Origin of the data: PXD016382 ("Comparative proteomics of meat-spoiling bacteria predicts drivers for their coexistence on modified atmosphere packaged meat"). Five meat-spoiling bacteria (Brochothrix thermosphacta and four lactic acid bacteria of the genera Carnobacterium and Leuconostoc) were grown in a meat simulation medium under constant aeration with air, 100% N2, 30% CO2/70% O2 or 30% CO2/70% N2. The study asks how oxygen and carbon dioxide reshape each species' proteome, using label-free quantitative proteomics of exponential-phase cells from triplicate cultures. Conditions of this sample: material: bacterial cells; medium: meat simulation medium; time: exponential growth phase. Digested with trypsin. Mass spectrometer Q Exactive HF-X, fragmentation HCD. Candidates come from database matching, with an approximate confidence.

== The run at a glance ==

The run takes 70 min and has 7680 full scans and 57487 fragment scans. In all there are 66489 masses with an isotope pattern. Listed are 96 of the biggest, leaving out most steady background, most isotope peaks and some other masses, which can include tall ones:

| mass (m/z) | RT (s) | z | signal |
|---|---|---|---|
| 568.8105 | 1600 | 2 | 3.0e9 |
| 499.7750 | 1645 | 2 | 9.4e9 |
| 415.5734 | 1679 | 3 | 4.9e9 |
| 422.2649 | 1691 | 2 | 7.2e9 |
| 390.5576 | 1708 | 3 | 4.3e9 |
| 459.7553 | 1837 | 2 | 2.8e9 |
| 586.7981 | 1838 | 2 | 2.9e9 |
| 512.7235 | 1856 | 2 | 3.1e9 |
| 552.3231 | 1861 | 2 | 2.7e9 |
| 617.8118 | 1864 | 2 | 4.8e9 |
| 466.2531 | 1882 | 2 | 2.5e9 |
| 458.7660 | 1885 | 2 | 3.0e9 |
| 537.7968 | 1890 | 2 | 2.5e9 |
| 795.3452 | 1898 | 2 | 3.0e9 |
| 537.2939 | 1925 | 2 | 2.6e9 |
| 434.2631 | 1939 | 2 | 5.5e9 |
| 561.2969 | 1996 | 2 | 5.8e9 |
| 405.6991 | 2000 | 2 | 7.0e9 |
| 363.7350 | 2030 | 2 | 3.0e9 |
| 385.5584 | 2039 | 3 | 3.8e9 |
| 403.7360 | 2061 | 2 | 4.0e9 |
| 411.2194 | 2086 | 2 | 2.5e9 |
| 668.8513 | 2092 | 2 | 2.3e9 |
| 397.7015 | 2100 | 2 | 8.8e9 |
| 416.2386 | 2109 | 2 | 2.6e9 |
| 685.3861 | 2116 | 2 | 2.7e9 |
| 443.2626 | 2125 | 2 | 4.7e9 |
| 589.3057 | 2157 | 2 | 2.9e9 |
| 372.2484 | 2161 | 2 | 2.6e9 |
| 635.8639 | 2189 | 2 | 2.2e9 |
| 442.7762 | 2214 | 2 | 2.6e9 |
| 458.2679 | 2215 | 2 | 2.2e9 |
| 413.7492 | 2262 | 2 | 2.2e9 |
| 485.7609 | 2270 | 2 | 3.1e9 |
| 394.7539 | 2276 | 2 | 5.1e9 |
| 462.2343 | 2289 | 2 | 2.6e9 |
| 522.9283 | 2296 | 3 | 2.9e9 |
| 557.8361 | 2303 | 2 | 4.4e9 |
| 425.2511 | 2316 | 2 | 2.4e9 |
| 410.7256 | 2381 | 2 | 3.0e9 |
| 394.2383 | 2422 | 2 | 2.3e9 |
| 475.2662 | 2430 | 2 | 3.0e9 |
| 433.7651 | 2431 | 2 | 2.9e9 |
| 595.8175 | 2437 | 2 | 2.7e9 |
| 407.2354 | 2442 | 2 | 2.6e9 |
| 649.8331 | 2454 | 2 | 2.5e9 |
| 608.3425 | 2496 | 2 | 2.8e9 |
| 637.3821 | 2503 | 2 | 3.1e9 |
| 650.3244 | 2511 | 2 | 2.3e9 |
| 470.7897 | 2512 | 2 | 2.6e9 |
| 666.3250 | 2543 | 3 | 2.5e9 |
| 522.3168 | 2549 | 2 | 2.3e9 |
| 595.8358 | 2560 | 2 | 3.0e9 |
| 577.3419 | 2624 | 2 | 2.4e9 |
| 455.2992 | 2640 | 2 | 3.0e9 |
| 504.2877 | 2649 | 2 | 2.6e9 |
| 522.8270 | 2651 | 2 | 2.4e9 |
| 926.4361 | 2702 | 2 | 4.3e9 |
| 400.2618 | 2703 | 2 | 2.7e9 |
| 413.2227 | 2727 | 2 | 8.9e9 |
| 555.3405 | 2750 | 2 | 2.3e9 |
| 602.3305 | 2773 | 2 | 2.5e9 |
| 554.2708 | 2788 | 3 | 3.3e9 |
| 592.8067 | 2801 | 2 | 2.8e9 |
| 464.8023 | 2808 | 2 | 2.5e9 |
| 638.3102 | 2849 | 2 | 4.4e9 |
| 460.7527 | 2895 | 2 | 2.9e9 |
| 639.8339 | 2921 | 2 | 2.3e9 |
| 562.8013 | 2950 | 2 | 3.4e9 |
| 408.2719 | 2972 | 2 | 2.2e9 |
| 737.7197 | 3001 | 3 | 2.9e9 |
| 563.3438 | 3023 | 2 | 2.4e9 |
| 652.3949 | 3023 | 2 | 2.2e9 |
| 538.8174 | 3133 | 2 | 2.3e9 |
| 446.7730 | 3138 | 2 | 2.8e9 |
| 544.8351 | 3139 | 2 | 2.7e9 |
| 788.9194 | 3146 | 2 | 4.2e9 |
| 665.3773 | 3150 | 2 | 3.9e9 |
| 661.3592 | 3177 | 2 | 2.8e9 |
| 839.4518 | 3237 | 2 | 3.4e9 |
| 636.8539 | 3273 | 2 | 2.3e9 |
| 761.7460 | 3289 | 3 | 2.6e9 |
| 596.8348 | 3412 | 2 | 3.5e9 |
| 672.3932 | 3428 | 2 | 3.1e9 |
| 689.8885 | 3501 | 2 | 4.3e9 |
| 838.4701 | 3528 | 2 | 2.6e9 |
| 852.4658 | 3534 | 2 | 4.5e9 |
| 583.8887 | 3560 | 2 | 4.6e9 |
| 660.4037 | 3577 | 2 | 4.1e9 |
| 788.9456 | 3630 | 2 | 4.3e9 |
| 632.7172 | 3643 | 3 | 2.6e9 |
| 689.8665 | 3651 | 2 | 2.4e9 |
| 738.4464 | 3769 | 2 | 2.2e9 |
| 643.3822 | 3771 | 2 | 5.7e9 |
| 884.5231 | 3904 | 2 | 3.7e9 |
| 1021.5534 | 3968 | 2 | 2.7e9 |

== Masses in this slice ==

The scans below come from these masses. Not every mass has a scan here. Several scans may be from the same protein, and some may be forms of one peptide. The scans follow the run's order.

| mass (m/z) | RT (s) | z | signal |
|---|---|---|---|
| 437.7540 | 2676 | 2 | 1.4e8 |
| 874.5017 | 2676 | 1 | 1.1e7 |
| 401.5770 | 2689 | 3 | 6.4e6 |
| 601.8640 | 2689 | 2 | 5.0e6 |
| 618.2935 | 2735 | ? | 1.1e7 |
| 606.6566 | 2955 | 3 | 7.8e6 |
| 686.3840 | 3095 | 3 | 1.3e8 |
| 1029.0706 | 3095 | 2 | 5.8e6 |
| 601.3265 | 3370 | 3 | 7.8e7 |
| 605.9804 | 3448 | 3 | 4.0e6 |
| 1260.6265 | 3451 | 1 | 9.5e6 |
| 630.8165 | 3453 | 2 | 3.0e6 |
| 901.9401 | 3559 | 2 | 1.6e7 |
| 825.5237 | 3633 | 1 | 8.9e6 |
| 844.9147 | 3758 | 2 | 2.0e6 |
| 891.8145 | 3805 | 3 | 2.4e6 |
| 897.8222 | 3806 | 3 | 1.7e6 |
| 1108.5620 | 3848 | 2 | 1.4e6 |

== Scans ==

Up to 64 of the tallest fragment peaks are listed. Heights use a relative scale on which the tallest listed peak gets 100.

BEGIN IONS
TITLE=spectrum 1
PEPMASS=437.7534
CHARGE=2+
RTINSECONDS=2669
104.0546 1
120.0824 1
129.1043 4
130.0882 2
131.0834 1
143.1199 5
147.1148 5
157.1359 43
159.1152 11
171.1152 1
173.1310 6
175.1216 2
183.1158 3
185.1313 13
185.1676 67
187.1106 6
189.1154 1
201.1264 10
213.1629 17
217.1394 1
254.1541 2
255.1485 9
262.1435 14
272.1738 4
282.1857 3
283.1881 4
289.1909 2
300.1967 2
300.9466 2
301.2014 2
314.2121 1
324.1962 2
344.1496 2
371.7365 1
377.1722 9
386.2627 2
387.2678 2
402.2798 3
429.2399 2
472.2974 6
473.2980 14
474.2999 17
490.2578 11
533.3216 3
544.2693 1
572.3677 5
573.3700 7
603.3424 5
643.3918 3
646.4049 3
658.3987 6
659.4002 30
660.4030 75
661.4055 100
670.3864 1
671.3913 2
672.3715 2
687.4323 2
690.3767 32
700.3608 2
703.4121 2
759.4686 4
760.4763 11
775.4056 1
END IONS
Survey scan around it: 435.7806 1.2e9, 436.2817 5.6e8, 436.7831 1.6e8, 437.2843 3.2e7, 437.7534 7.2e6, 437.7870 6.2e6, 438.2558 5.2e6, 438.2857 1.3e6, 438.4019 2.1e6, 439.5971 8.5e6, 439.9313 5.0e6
Sequence: ALSLLDDK, near certain
From: Quaternary amine transport ATP-binding protein (opuAA, A0A1D2KA31)
Peak annotations: {"157.1359": "a(2)", "690.3767": "y(6)", "262.1435": "y(2)", "185.1313": "b(2)", "490.2578": "y(4)", "377.1722": "y(3)", "147.1148": "y(1)", "603.3424": "y(5)", "129.1043": "y(1)-H2O", "344.1496": "int(LDD)", "130.0882": "y(1)-NH3", "254.1541": "b(3)-H2O", "429.2399": "precursor-NH3²⁺", "672.3715": "y(6)-H2O", "314.2121": "int(LSL)"}
Apparently also in the isolation window: EVLMLAAK, charge 2, m/z 437.76; its peaks: y(3) 289.1909, y(4) 402.2798, y(5) 533.3216, y(6) 646.4049

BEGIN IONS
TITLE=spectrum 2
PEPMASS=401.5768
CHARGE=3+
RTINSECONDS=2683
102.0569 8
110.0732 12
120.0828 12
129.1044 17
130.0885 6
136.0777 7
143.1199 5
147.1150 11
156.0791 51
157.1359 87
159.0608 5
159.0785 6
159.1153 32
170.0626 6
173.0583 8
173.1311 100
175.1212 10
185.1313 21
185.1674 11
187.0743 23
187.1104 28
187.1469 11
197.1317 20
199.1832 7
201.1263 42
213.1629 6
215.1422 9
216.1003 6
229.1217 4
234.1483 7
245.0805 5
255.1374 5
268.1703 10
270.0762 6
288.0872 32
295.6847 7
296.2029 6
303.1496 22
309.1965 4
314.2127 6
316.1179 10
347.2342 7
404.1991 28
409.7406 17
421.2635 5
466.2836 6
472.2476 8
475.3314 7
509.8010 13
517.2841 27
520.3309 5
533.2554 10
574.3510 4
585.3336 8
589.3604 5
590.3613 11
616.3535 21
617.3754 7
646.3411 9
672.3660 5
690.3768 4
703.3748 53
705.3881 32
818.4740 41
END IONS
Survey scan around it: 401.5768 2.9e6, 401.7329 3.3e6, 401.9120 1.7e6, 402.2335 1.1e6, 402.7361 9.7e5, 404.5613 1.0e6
Compared with scan 1, the neutral mass is about 328.22 Da heavier. Recurring here: that scan's b(2) and y(1). Moved by the same mass: scan 1's y(2) to 590.3613 (y(5) here), y(3) to 705.3881 (y(6) here), y(4) to 818.4740 (y(7) here).
Sequence: ALSLLDDKLSK, near certain
From: Quaternary amine transport ATP-binding protein (opuAA, A0A1D2KA31)
Peak annotations: {"157.1359": "a(2)", "818.4740": "y(7)", "705.3881": "y(6)", "185.1313": "b(2)", "129.1044": "y(1)-H2O", "409.7406": "y(7)²⁺", "509.8010": "y(9)²⁺", "590.3613": "y(5)", "147.1150": "y(1)", "472.2476": "int(LDDK)", "475.3314": "y(4)", "234.1483": "y(2)", "347.2342": "y(3)", "295.6847": "y(5)²⁺", "466.2836": "y(8)²⁺", "314.2127": "int(LSL)", "296.2029": "int(LSL-H2O)", "130.0885": "y(1)-NH3"}

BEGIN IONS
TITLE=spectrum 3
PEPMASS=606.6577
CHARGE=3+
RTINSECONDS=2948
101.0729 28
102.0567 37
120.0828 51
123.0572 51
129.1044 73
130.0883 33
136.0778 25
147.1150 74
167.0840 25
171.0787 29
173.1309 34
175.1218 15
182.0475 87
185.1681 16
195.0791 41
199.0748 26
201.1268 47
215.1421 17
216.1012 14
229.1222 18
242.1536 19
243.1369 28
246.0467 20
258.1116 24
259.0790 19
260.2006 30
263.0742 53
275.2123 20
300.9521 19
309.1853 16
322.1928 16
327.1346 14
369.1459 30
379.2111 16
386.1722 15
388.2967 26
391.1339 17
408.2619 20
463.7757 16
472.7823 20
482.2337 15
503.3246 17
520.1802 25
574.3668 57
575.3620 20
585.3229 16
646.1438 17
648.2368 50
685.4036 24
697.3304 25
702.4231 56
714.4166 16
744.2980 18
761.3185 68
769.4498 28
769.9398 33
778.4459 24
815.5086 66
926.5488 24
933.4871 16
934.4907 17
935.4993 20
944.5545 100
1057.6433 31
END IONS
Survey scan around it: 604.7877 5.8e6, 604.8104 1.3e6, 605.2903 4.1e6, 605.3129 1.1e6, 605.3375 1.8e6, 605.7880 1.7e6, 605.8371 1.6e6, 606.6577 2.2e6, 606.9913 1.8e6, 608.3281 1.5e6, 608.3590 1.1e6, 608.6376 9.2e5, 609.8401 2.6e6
Sequence: DM(ox)QEQLIELQADLKK, near certain
From: Quaternary amine transport ATP-binding protein (opuAA, A0A1D2KA31)
Peak annotations: {"944.5545": "y(8)", "147.1150": "y(1)", "129.1044": "y(1)-H2O", "761.3185": "b(6)", "815.5086": "y(7)", "574.3668": "y(5)", "702.4231": "y(6)", "263.0742": "b(2)", "648.2368": "b(5)", "201.1268": "int(DL-CO)", "102.0567": "Imm-E", "130.0883": "y(1)-NH3", "769.9398": "y(13)-NH3²⁺", "1057.6433": "y(9)", "101.0729": "Imm-Q", "769.4498": "y(13)-H2O²⁺", "243.1369": "int(IE)", "388.2967": "y(3)", "199.0748": "b(2)-CH4SO", "520.1802": "b(4)", "685.4036": "y(6)-NH3", "778.4459": "y(13)²⁺", "258.1116": "int(QE)", "926.5488": "y(8)-H2O", "408.2619": "y(7)²⁺", "472.7823": "y(8)²⁺", "275.2123": "y(2)", "242.1536": "int(QL)", "744.2980": "b(6)-NH3", "229.1222": "int(DL)", "215.1421": "int(IE-CO)", "391.1339": "b(3)", "503.3246": "y(4)", "463.7757": "y(8)-H2O²⁺", "714.4166": "y(12)²⁺", "585.3229": "precursor-CH4SO³⁺", "386.1722": "int(QEQ)", "327.1346": "b(3)-CH4SO"}

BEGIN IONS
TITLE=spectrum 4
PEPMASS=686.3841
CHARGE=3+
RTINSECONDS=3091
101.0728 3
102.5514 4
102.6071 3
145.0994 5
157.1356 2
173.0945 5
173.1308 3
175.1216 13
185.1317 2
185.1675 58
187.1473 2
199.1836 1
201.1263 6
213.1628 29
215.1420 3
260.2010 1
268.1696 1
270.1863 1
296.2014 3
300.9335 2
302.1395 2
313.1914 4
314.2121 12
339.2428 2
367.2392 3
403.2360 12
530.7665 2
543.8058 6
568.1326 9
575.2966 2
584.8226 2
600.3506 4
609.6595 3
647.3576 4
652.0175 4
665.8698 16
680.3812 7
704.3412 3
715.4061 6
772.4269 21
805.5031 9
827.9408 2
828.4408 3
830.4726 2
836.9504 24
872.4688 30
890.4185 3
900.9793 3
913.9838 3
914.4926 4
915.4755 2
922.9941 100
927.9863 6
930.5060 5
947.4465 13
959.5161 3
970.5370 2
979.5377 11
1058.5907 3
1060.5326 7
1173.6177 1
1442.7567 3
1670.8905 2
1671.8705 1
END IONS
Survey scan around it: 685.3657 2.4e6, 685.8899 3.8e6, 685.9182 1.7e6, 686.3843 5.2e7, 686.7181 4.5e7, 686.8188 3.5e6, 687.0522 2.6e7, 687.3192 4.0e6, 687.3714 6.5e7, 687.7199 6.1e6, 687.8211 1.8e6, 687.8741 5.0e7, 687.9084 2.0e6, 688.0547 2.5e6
Sequence: VLTAENVMIRPTTIDIDR, near certain
From: Quaternary amine transport ATP-binding protein (opuAA, A0A1D2KA31)
Peak annotations: {"922.9941": "y(16)²⁺", "185.1675": "a(2)", "872.4688": "y(15)²⁺", "213.1628": "b(2)", "836.9504": "y(14)²⁺", "772.4269": "y(13)²⁺", "665.8698": "y(11)²⁺", "175.1216": "y(1)", "314.2121": "b(3)", "403.2360": "y(3)", "979.5377": "y(17)²⁺", "680.3812": "precursor-H2O³⁺", "715.4061": "y(12)²⁺", "543.8058": "y(9)²⁺", "173.0945": "int(TA)", "930.5060": "y(8)", "145.0994": "int(TA-CO)", "600.3506": "y(10)²⁺", "914.4926": "y(16)-H2O²⁺ iso1", "296.2014": "b(3)-H2O", "913.9838": "y(16)-H2O²⁺", "367.2392": "b(4)-H2O", "215.1420": "int(LT)", "828.4408": "y(14)-NH3²⁺", "827.9408": "y(14)-H2O²⁺", "970.5370": "y(17)-H2O²⁺", "187.1473": "int(LT-CO)", "302.1395": "int(TAE)"}

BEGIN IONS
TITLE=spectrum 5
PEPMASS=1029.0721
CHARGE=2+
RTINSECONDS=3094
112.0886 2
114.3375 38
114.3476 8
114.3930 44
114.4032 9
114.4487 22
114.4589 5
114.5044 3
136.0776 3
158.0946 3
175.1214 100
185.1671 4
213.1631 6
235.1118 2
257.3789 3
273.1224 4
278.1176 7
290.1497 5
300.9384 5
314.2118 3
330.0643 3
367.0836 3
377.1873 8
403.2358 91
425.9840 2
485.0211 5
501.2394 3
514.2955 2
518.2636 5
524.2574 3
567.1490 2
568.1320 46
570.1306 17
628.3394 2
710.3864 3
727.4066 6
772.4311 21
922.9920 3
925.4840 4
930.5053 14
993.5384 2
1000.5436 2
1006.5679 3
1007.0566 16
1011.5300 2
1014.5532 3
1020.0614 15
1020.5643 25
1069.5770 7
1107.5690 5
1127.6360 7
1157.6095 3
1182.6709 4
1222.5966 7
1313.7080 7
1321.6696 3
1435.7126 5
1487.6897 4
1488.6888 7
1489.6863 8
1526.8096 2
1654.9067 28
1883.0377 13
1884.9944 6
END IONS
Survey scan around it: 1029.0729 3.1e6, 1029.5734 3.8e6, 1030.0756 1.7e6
The same neutral mass as scan 4, in a different charge state and at about the same time. Recurring here: that scan's b(2), b(3), y(1), y(3), y(8), y(13)²⁺ and y(16)²⁺.
Sequence: VLTAENVMIRPTTIDIDR, near certain
From: Quaternary amine transport ATP-binding protein (opuAA, A0A1D2KA31)
Peak annotations: {"175.1214": "y(1)", "403.2358": "y(3)", "1654.9067": "b(15)", "1020.5643": "precursor-NH3²⁺", "772.4311": "y(13)²⁺", "1020.0614": "precursor-H2O²⁺", "930.5053": "y(8)", "1883.0377": "b(17)", "1127.6360": "b(10)", "1069.5770": "y(9)-NH3", "1313.7080": "y(11)-NH3", "727.4066": "b(7)", "213.1631": "b(2)", "518.2636": "y(4)", "290.1497": "y(2)", "185.1671": "a(2)", "273.1224": "y(2)-NH3", "1182.6709": "y(10)-NH3", "314.2118": "b(3)", "922.9920": "y(16)²⁺", "501.2394": "y(4)-NH3", "710.3864": "b(7)-NH3", "158.0946": "y(1)-NH3", "112.0886": "Imm-R-NH3", "1526.8096": "y(13)-NH3", "514.2955": "b(5)", "628.3394": "b(6)"}

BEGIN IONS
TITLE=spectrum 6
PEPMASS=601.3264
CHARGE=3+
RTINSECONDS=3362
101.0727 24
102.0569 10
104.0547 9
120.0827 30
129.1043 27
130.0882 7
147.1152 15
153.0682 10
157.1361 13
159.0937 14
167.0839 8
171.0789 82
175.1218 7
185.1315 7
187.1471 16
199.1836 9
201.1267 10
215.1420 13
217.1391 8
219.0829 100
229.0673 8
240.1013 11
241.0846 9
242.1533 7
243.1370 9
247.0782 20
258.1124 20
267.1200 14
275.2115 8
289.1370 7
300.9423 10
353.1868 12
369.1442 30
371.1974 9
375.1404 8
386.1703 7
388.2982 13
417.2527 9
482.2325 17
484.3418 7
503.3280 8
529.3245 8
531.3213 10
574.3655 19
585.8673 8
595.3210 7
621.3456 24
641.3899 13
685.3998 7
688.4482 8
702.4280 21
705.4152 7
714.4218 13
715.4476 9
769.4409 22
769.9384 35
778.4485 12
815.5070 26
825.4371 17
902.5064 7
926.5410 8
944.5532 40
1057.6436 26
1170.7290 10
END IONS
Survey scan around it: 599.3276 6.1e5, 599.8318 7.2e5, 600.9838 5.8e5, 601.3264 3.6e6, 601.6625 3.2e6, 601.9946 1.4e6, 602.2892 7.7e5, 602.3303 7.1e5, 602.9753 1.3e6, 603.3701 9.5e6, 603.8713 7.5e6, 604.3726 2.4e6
Relative to scan 3, the neutral mass is about 15.99 Da lighter. Shared peaks include scan 3's y(4), y(5), y(6), y(7), y(8), y(9), y(12)²⁺ and y(13)²⁺. Moved by the same mass: that scan's b(2) to 247.0782, b(3) to 375.1404.
Sequence: DMQEQLIELQADLKK, near certain
From: Quaternary amine transport ATP-binding protein (opuAA, A0A1D2KA31)
Peak annotations: {"219.0829": "a(2)", "944.5532": "y(8)", "769.9384": "y(13)-NH3²⁺", "129.1043": "y(1)-H2O", "815.5070": "y(7)", "1057.6436": "y(9)", "101.0727": "Imm-Q", "769.4409": "y(13)-H2O²⁺", "702.4280": "y(6)", "258.1124": "int(QE)", "247.0782": "b(2)", "574.3655": "y(5)", "147.1152": "y(1)", "388.2982": "y(3)", "714.4218": "y(12)²⁺", "215.1420": "int(IE-CO)", "641.3899": "y(11)-NH3²⁺", "778.4485": "y(13)²⁺", "353.1868": "int(EQL-H2O)", "240.1013": "int(QE-H2O)", "1170.7290": "y(10)", "102.0569": "Imm-E", "104.0547": "Imm-M", "243.1370": "int(IE)", "371.1974": "int(EQL)", "275.2115": "y(2)", "926.5410": "y(8)-H2O", "503.3280": "y(4)", "585.8673": "y(10)²⁺", "375.1404": "b(3)", "529.3245": "y(9)²⁺", "229.0673": "b(2)-H2O", "705.4152": "y(12)-H2O²⁺", "130.0882": "y(1)-NH3", "685.3998": "y(6)-NH3", "595.3210": "precursor-H2O³⁺", "242.1533": "int(QL)", "386.1703": "int(QEQ)"}

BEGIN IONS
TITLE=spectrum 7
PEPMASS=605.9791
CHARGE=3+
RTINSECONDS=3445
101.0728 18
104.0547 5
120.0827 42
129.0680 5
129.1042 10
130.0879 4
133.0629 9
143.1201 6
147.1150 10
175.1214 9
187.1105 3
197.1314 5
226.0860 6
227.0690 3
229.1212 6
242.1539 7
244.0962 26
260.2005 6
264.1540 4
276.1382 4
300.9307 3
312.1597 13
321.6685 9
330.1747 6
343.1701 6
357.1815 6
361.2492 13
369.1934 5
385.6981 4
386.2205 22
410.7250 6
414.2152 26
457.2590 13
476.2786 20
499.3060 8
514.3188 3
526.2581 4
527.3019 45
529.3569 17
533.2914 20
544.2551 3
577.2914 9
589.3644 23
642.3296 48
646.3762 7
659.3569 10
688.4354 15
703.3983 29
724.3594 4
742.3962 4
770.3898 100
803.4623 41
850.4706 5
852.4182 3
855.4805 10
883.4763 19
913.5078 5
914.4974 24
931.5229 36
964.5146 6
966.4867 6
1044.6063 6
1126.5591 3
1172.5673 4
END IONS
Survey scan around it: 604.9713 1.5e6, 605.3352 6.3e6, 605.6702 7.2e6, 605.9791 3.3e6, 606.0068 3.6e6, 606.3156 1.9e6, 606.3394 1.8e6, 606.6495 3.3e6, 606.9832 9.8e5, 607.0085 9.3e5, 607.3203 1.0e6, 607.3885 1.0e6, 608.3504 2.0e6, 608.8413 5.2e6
Sequence: KMSMVFQNFGLFPNR, near certain
From: Quaternary amine transport ATP-binding protein (opuAA, A0A1D2KA31)
Peak annotations: {"770.3898": "y(13)-NH3²⁺", "642.3296": "b(11)²⁺", "120.0827": "Imm-F", "703.3983": "y(6)", "386.2205": "y(3)", "533.2914": "y(4)", "101.0728": "Imm-Q", "577.2914": "b(5)", "175.1214": "y(1)", "646.3762": "y(5)", "964.5146": "y(8)", "850.4706": "y(7)", "104.0547": "Imm-M", "369.1934": "y(3)-NH3", "724.3594": "b(6)", "852.4182": "b(7)"}
Apparently also in the isolation window: RGEAIDQIQDVIDTIK, charge 3, m/z 605.33; its peaks: y(1) 147.1150, y(2) 260.2005, y(3) 361.2492, b(4) 414.2152, y(4) 476.2786, b(5) 527.3019, y(5) 589.3644, y(6) 688.4354, y(7) 803.4623, b(8) 883.4763, y(8) 931.5229, y(9) 1044.6063, b(10) 1126.5591

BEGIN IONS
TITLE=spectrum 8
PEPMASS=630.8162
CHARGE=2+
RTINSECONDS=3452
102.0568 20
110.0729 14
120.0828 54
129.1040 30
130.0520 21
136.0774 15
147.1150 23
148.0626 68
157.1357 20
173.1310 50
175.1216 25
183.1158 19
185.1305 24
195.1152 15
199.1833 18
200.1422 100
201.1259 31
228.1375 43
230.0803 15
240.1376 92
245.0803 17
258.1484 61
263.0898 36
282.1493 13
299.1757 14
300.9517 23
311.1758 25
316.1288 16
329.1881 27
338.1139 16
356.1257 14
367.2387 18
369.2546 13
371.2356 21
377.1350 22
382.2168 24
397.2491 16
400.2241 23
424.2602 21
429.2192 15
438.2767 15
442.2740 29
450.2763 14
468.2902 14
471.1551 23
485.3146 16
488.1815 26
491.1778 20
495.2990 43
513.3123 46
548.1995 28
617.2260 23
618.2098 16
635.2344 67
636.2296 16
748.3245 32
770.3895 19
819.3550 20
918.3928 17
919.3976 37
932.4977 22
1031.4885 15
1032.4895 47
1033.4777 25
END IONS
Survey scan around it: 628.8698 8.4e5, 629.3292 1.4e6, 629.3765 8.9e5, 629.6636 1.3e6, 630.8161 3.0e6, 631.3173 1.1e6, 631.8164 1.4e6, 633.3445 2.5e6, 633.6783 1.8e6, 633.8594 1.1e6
Sequence: GSLLAALSGNGGDE, near certain
From: Quaternary amine transport ATP-binding protein (opuAA, A0A1D2KA31)
Peak annotations: {"240.1376": "b(3)-H2O", "148.0626": "y(1)", "635.2344": "y(7)", "258.1484": "b(3)", "513.3123": "b(6)", "495.2990": "b(6)-H2O", "263.0898": "y(2)", "748.3245": "y(8)", "442.2740": "b(5)", "548.1995": "y(6)", "329.1881": "int(ALSG)", "617.2260": "y(7)-H2O", "377.1350": "y(4)", "371.2356": "b(4)", "130.0520": "y(1)-H2O", "424.2602": "b(5)-H2O", "491.1778": "y(5)", "102.0568": "Imm-E", "819.3550": "y(9)", "245.0803": "y(2)-H2O", "618.2098": "y(7)-NH3", "485.3146": "a(6)", "316.1288": "int(SGNG)", "230.0803": "int(GGD)", "369.2546": "int(LLAA)"}

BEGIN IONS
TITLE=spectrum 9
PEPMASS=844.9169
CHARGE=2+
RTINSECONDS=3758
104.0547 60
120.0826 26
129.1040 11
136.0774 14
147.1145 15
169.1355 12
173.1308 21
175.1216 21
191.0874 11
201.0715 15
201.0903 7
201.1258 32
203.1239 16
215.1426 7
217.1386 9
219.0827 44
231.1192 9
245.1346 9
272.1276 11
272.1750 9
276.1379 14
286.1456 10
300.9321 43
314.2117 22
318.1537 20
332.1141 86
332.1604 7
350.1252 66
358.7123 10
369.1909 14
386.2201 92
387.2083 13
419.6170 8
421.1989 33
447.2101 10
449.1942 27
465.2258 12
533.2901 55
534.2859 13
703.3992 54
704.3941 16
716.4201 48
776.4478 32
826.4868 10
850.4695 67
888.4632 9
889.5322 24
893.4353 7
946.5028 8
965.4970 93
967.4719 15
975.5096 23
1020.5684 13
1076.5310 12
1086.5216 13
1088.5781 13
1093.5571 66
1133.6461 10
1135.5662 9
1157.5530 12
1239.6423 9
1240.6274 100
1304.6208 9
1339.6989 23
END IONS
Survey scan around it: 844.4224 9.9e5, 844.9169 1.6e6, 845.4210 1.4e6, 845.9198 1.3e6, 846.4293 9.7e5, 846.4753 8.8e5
Against scan 7, this peptide measures about 127.10 Da lighter. Shared peaks include scan 7's y(1), y(3), y(4), y(6) and y(7).
Sequence: MSMVFQN(deam)FGLFPNR, near certain
From: Quaternary amine transport ATP-binding protein (opuAA, A0A1D2KA31)
Peak annotations: {"1240.6274": "y(10)", "965.4970": "y(8)", "386.2201": "y(3)", "332.1141": "b(3)-H2O", "850.4695": "y(7)", "350.1252": "b(3)", "1093.5571": "y(9)", "104.0547": "Imm-M", "533.2901": "y(4)", "703.3992": "y(6)", "219.0827": "b(2)", "421.1989": "a(4)", "449.1942": "b(4)", "120.0826": "Imm-F", "1339.6989": "y(11)", "175.1216": "y(1)", "318.1537": "int(SMV)", "203.1239": "int(MV-CO)", "201.0715": "b(2)-H2O", "369.1909": "y(3)-NH3", "276.1379": "int(FQ)", "1076.5310": "y(9)-NH3", "465.2258": "int(SMVF)", "191.0874": "a(2)", "231.1192": "int(MV)"}

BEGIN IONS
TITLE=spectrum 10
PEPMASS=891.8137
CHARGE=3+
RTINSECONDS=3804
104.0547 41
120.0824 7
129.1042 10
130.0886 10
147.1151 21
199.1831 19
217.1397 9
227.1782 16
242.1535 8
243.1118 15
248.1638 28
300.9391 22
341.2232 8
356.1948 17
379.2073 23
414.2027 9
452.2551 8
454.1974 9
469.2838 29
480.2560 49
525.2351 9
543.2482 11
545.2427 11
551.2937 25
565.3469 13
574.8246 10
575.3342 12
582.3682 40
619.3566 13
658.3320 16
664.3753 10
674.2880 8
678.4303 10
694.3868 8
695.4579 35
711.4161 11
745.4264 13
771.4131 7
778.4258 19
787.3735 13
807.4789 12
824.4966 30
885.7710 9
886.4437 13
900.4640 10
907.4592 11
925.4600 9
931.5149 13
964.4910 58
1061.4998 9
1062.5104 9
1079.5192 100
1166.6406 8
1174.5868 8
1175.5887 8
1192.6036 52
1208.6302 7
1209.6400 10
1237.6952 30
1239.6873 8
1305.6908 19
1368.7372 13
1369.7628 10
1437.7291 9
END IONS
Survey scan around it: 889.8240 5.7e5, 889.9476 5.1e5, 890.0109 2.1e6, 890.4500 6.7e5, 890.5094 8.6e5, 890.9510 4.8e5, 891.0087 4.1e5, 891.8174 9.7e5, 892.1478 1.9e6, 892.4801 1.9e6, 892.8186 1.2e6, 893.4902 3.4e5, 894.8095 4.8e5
Sequence: LLNQLIEPTSGAMLLDGENLATMTK, near certain
From: Quaternary amine transport ATP-binding protein (opuAA, A0A1D2KA31)
Peak annotations: {"1079.5192": "y(10)", "964.4910": "y(9)", "1192.6036": "y(11)", "480.2560": "y(4)", "104.0547": "Imm-M", "582.3682": "b(5)", "695.4579": "b(6)", "824.4966": "b(7)", "1237.6952": "b(12)", "469.2838": "b(4)", "248.1638": "y(2)", "551.2937": "y(5)", "379.2073": "y(3)", "147.1151": "y(1)", "778.4258": "y(7)", "1305.6908": "y(12)", "199.1831": "a(2)", "356.1948": "int(LNQ)", "227.1782": "b(2)", "243.1118": "int(NQ)", "1368.7372": "b(13)", "565.3469": "b(5)-NH3", "807.4789": "b(7)-NH3", "907.4592": "y(8)", "545.2427": "int(PTSGAM)", "129.1042": "y(1)-H2O", "678.4303": "b(6)-NH3", "664.3753": "y(6)", "130.0886": "y(1)-NH3", "925.4600": "y(18)²⁺", "1062.5104": "y(10)-H2O iso1", "414.2027": "int(GENL)", "1061.4998": "y(10)-H2O", "452.2551": "b(4)-NH3", "242.1535": "int(QL)", "341.2232": "b(3)", "1175.5887": "y(11)-NH3", "1174.5868": "y(11)-H2O"}

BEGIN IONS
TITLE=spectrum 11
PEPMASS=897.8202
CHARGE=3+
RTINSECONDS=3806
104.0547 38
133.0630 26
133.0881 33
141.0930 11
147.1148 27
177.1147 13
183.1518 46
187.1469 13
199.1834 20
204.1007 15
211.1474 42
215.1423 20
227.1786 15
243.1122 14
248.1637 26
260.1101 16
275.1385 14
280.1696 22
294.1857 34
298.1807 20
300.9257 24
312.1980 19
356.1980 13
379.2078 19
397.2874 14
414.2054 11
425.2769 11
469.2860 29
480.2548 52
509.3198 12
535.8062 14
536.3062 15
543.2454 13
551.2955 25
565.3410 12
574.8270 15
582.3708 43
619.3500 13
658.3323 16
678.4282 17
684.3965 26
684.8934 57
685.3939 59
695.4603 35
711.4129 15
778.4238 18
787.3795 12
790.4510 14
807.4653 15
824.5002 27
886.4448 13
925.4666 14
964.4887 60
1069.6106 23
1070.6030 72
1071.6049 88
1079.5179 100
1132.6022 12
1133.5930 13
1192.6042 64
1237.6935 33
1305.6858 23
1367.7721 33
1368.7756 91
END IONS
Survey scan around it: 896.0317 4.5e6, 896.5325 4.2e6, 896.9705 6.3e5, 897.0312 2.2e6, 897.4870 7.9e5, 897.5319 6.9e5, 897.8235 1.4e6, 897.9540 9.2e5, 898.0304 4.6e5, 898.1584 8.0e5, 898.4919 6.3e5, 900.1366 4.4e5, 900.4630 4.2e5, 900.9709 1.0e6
Sequence: LLNQLIEPTSGAM(ox)LLDGENLATMTK via the M+2 peak, very likely
From: Quaternary amine transport ATP-binding protein (opuAA, A0A1D2KA31)
Peak annotations: {"1079.5179": "y(10)", "1192.6042": "y(11)", "964.4887": "y(9)", "480.2548": "y(4)", "582.3708": "b(5)", "104.0547": "Imm-M", "695.4603": "b(6)", "1237.6935": "b(12)", "469.2860": "b(4)", "147.1148": "y(1)", "824.5002": "b(7)", "248.1637": "y(2)", "551.2955": "y(5)", "1305.6858": "y(12)", "199.1834": "a(2)", "379.2078": "y(3)", "778.4238": "y(7)", "678.4282": "b(6)-NH3", "227.1786": "b(2)", "807.4653": "b(7)-NH3", "356.1980": "int(LNQ)", "565.3410": "b(5)-NH3", "414.2054": "int(GENL)"}

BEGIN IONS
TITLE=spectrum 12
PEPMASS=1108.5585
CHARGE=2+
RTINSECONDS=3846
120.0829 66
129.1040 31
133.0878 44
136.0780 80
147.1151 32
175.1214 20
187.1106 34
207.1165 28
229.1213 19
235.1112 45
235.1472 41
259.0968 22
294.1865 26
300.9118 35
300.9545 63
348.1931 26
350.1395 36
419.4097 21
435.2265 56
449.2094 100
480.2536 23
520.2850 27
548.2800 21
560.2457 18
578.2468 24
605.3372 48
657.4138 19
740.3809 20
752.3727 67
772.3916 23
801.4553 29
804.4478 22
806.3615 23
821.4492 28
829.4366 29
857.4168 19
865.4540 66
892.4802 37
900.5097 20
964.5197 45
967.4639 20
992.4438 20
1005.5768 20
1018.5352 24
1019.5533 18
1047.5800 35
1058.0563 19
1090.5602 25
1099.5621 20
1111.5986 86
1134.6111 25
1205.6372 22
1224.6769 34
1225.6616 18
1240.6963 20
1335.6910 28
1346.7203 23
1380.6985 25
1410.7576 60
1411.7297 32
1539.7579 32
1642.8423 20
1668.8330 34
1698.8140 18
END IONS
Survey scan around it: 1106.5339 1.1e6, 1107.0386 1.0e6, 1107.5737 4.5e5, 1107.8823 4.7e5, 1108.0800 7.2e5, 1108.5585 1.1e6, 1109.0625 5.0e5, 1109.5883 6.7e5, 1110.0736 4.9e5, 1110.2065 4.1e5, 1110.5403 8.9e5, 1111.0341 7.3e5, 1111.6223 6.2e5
Sequence: VSFDVEEGEIFVIM(ox)GLSGSGK, near certain
From: Quaternary amine transport ATP-binding protein (opuAA, A0A1D2KA31)
Peak annotations: {"449.2094": "b(4)", "1111.5986": "y(11)", "752.3727": "y(8)", "865.4540": "y(9)", "120.0829": "Imm-F", "1410.7576": "y(14)", "435.2265": "y(5)", "605.3372": "y(7)", "235.1112": "int(SF)", "964.5197": "y(10)", "350.1395": "int(SFD)", "1224.6769": "y(12)", "1668.8330": "y(16)", "187.1106": "b(2)", "147.1151": "y(1)", "129.1040": "y(1)-H2O", "801.4553": "y(9)-CH4SO", "207.1165": "int(SF-CO)", "520.2850": "a(5)", "348.1931": "y(4)", "806.3615": "b(7)", "259.0968": "int(EE)", "548.2800": "b(5)", "992.4438": "b(9)", "1099.5621": "precursor-H2O²⁺", "229.1213": "int(VE)"}

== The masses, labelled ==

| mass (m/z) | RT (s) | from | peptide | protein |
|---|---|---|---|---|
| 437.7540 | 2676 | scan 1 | ALSLLDDK | opuAA |
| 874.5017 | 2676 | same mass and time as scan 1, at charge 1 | ALSLLDDK | opuAA |
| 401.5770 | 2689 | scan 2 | ALSLLDDKLSK | opuAA |
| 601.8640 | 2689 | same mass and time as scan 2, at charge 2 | ALSLLDDKLSK | opuAA |
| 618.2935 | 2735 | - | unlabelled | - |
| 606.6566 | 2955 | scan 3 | DM(ox)QEQLIELQADLKK | opuAA |
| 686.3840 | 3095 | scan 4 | VLTAENVMIRPTTIDIDR | opuAA |
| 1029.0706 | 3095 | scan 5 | VLTAENVMIRPTTIDIDR | opuAA |
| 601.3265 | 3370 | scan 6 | DMQEQLIELQADLKK | opuAA |
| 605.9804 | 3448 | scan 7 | KMSMVFQNFGLFPNR | opuAA |
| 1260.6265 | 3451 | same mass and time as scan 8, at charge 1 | GSLLAALSGNGGDE | opuAA |
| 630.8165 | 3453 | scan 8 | GSLLAALSGNGGDE | opuAA |
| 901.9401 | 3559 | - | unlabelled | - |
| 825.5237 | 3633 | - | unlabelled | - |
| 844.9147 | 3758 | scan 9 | MSMVFQN(deam)FGLFPNR | opuAA |
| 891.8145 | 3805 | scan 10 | LLNQLIEPTSGAMLLDGENLATMTK | opuAA |
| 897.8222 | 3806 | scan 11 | LLNQLIEPTSGAM(ox)LLDGENLATMTK via the M+2 peak | opuAA |
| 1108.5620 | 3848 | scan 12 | VSFDVEEGEIFVIM(ox)GLSGSGK | opuAA |

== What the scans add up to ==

- Scans 1, 2, 3, 4, 5, 6, 7, 8, 9, 10, 11 and 12: 9 peptides of Quaternary amine transport ATP-binding protein (opuAA, A0A1D2KA31). These scans cover residues 20-30, 46-66, 72-96, 106-120, 201-215, 272-289 and 381-394 of its 394 residues.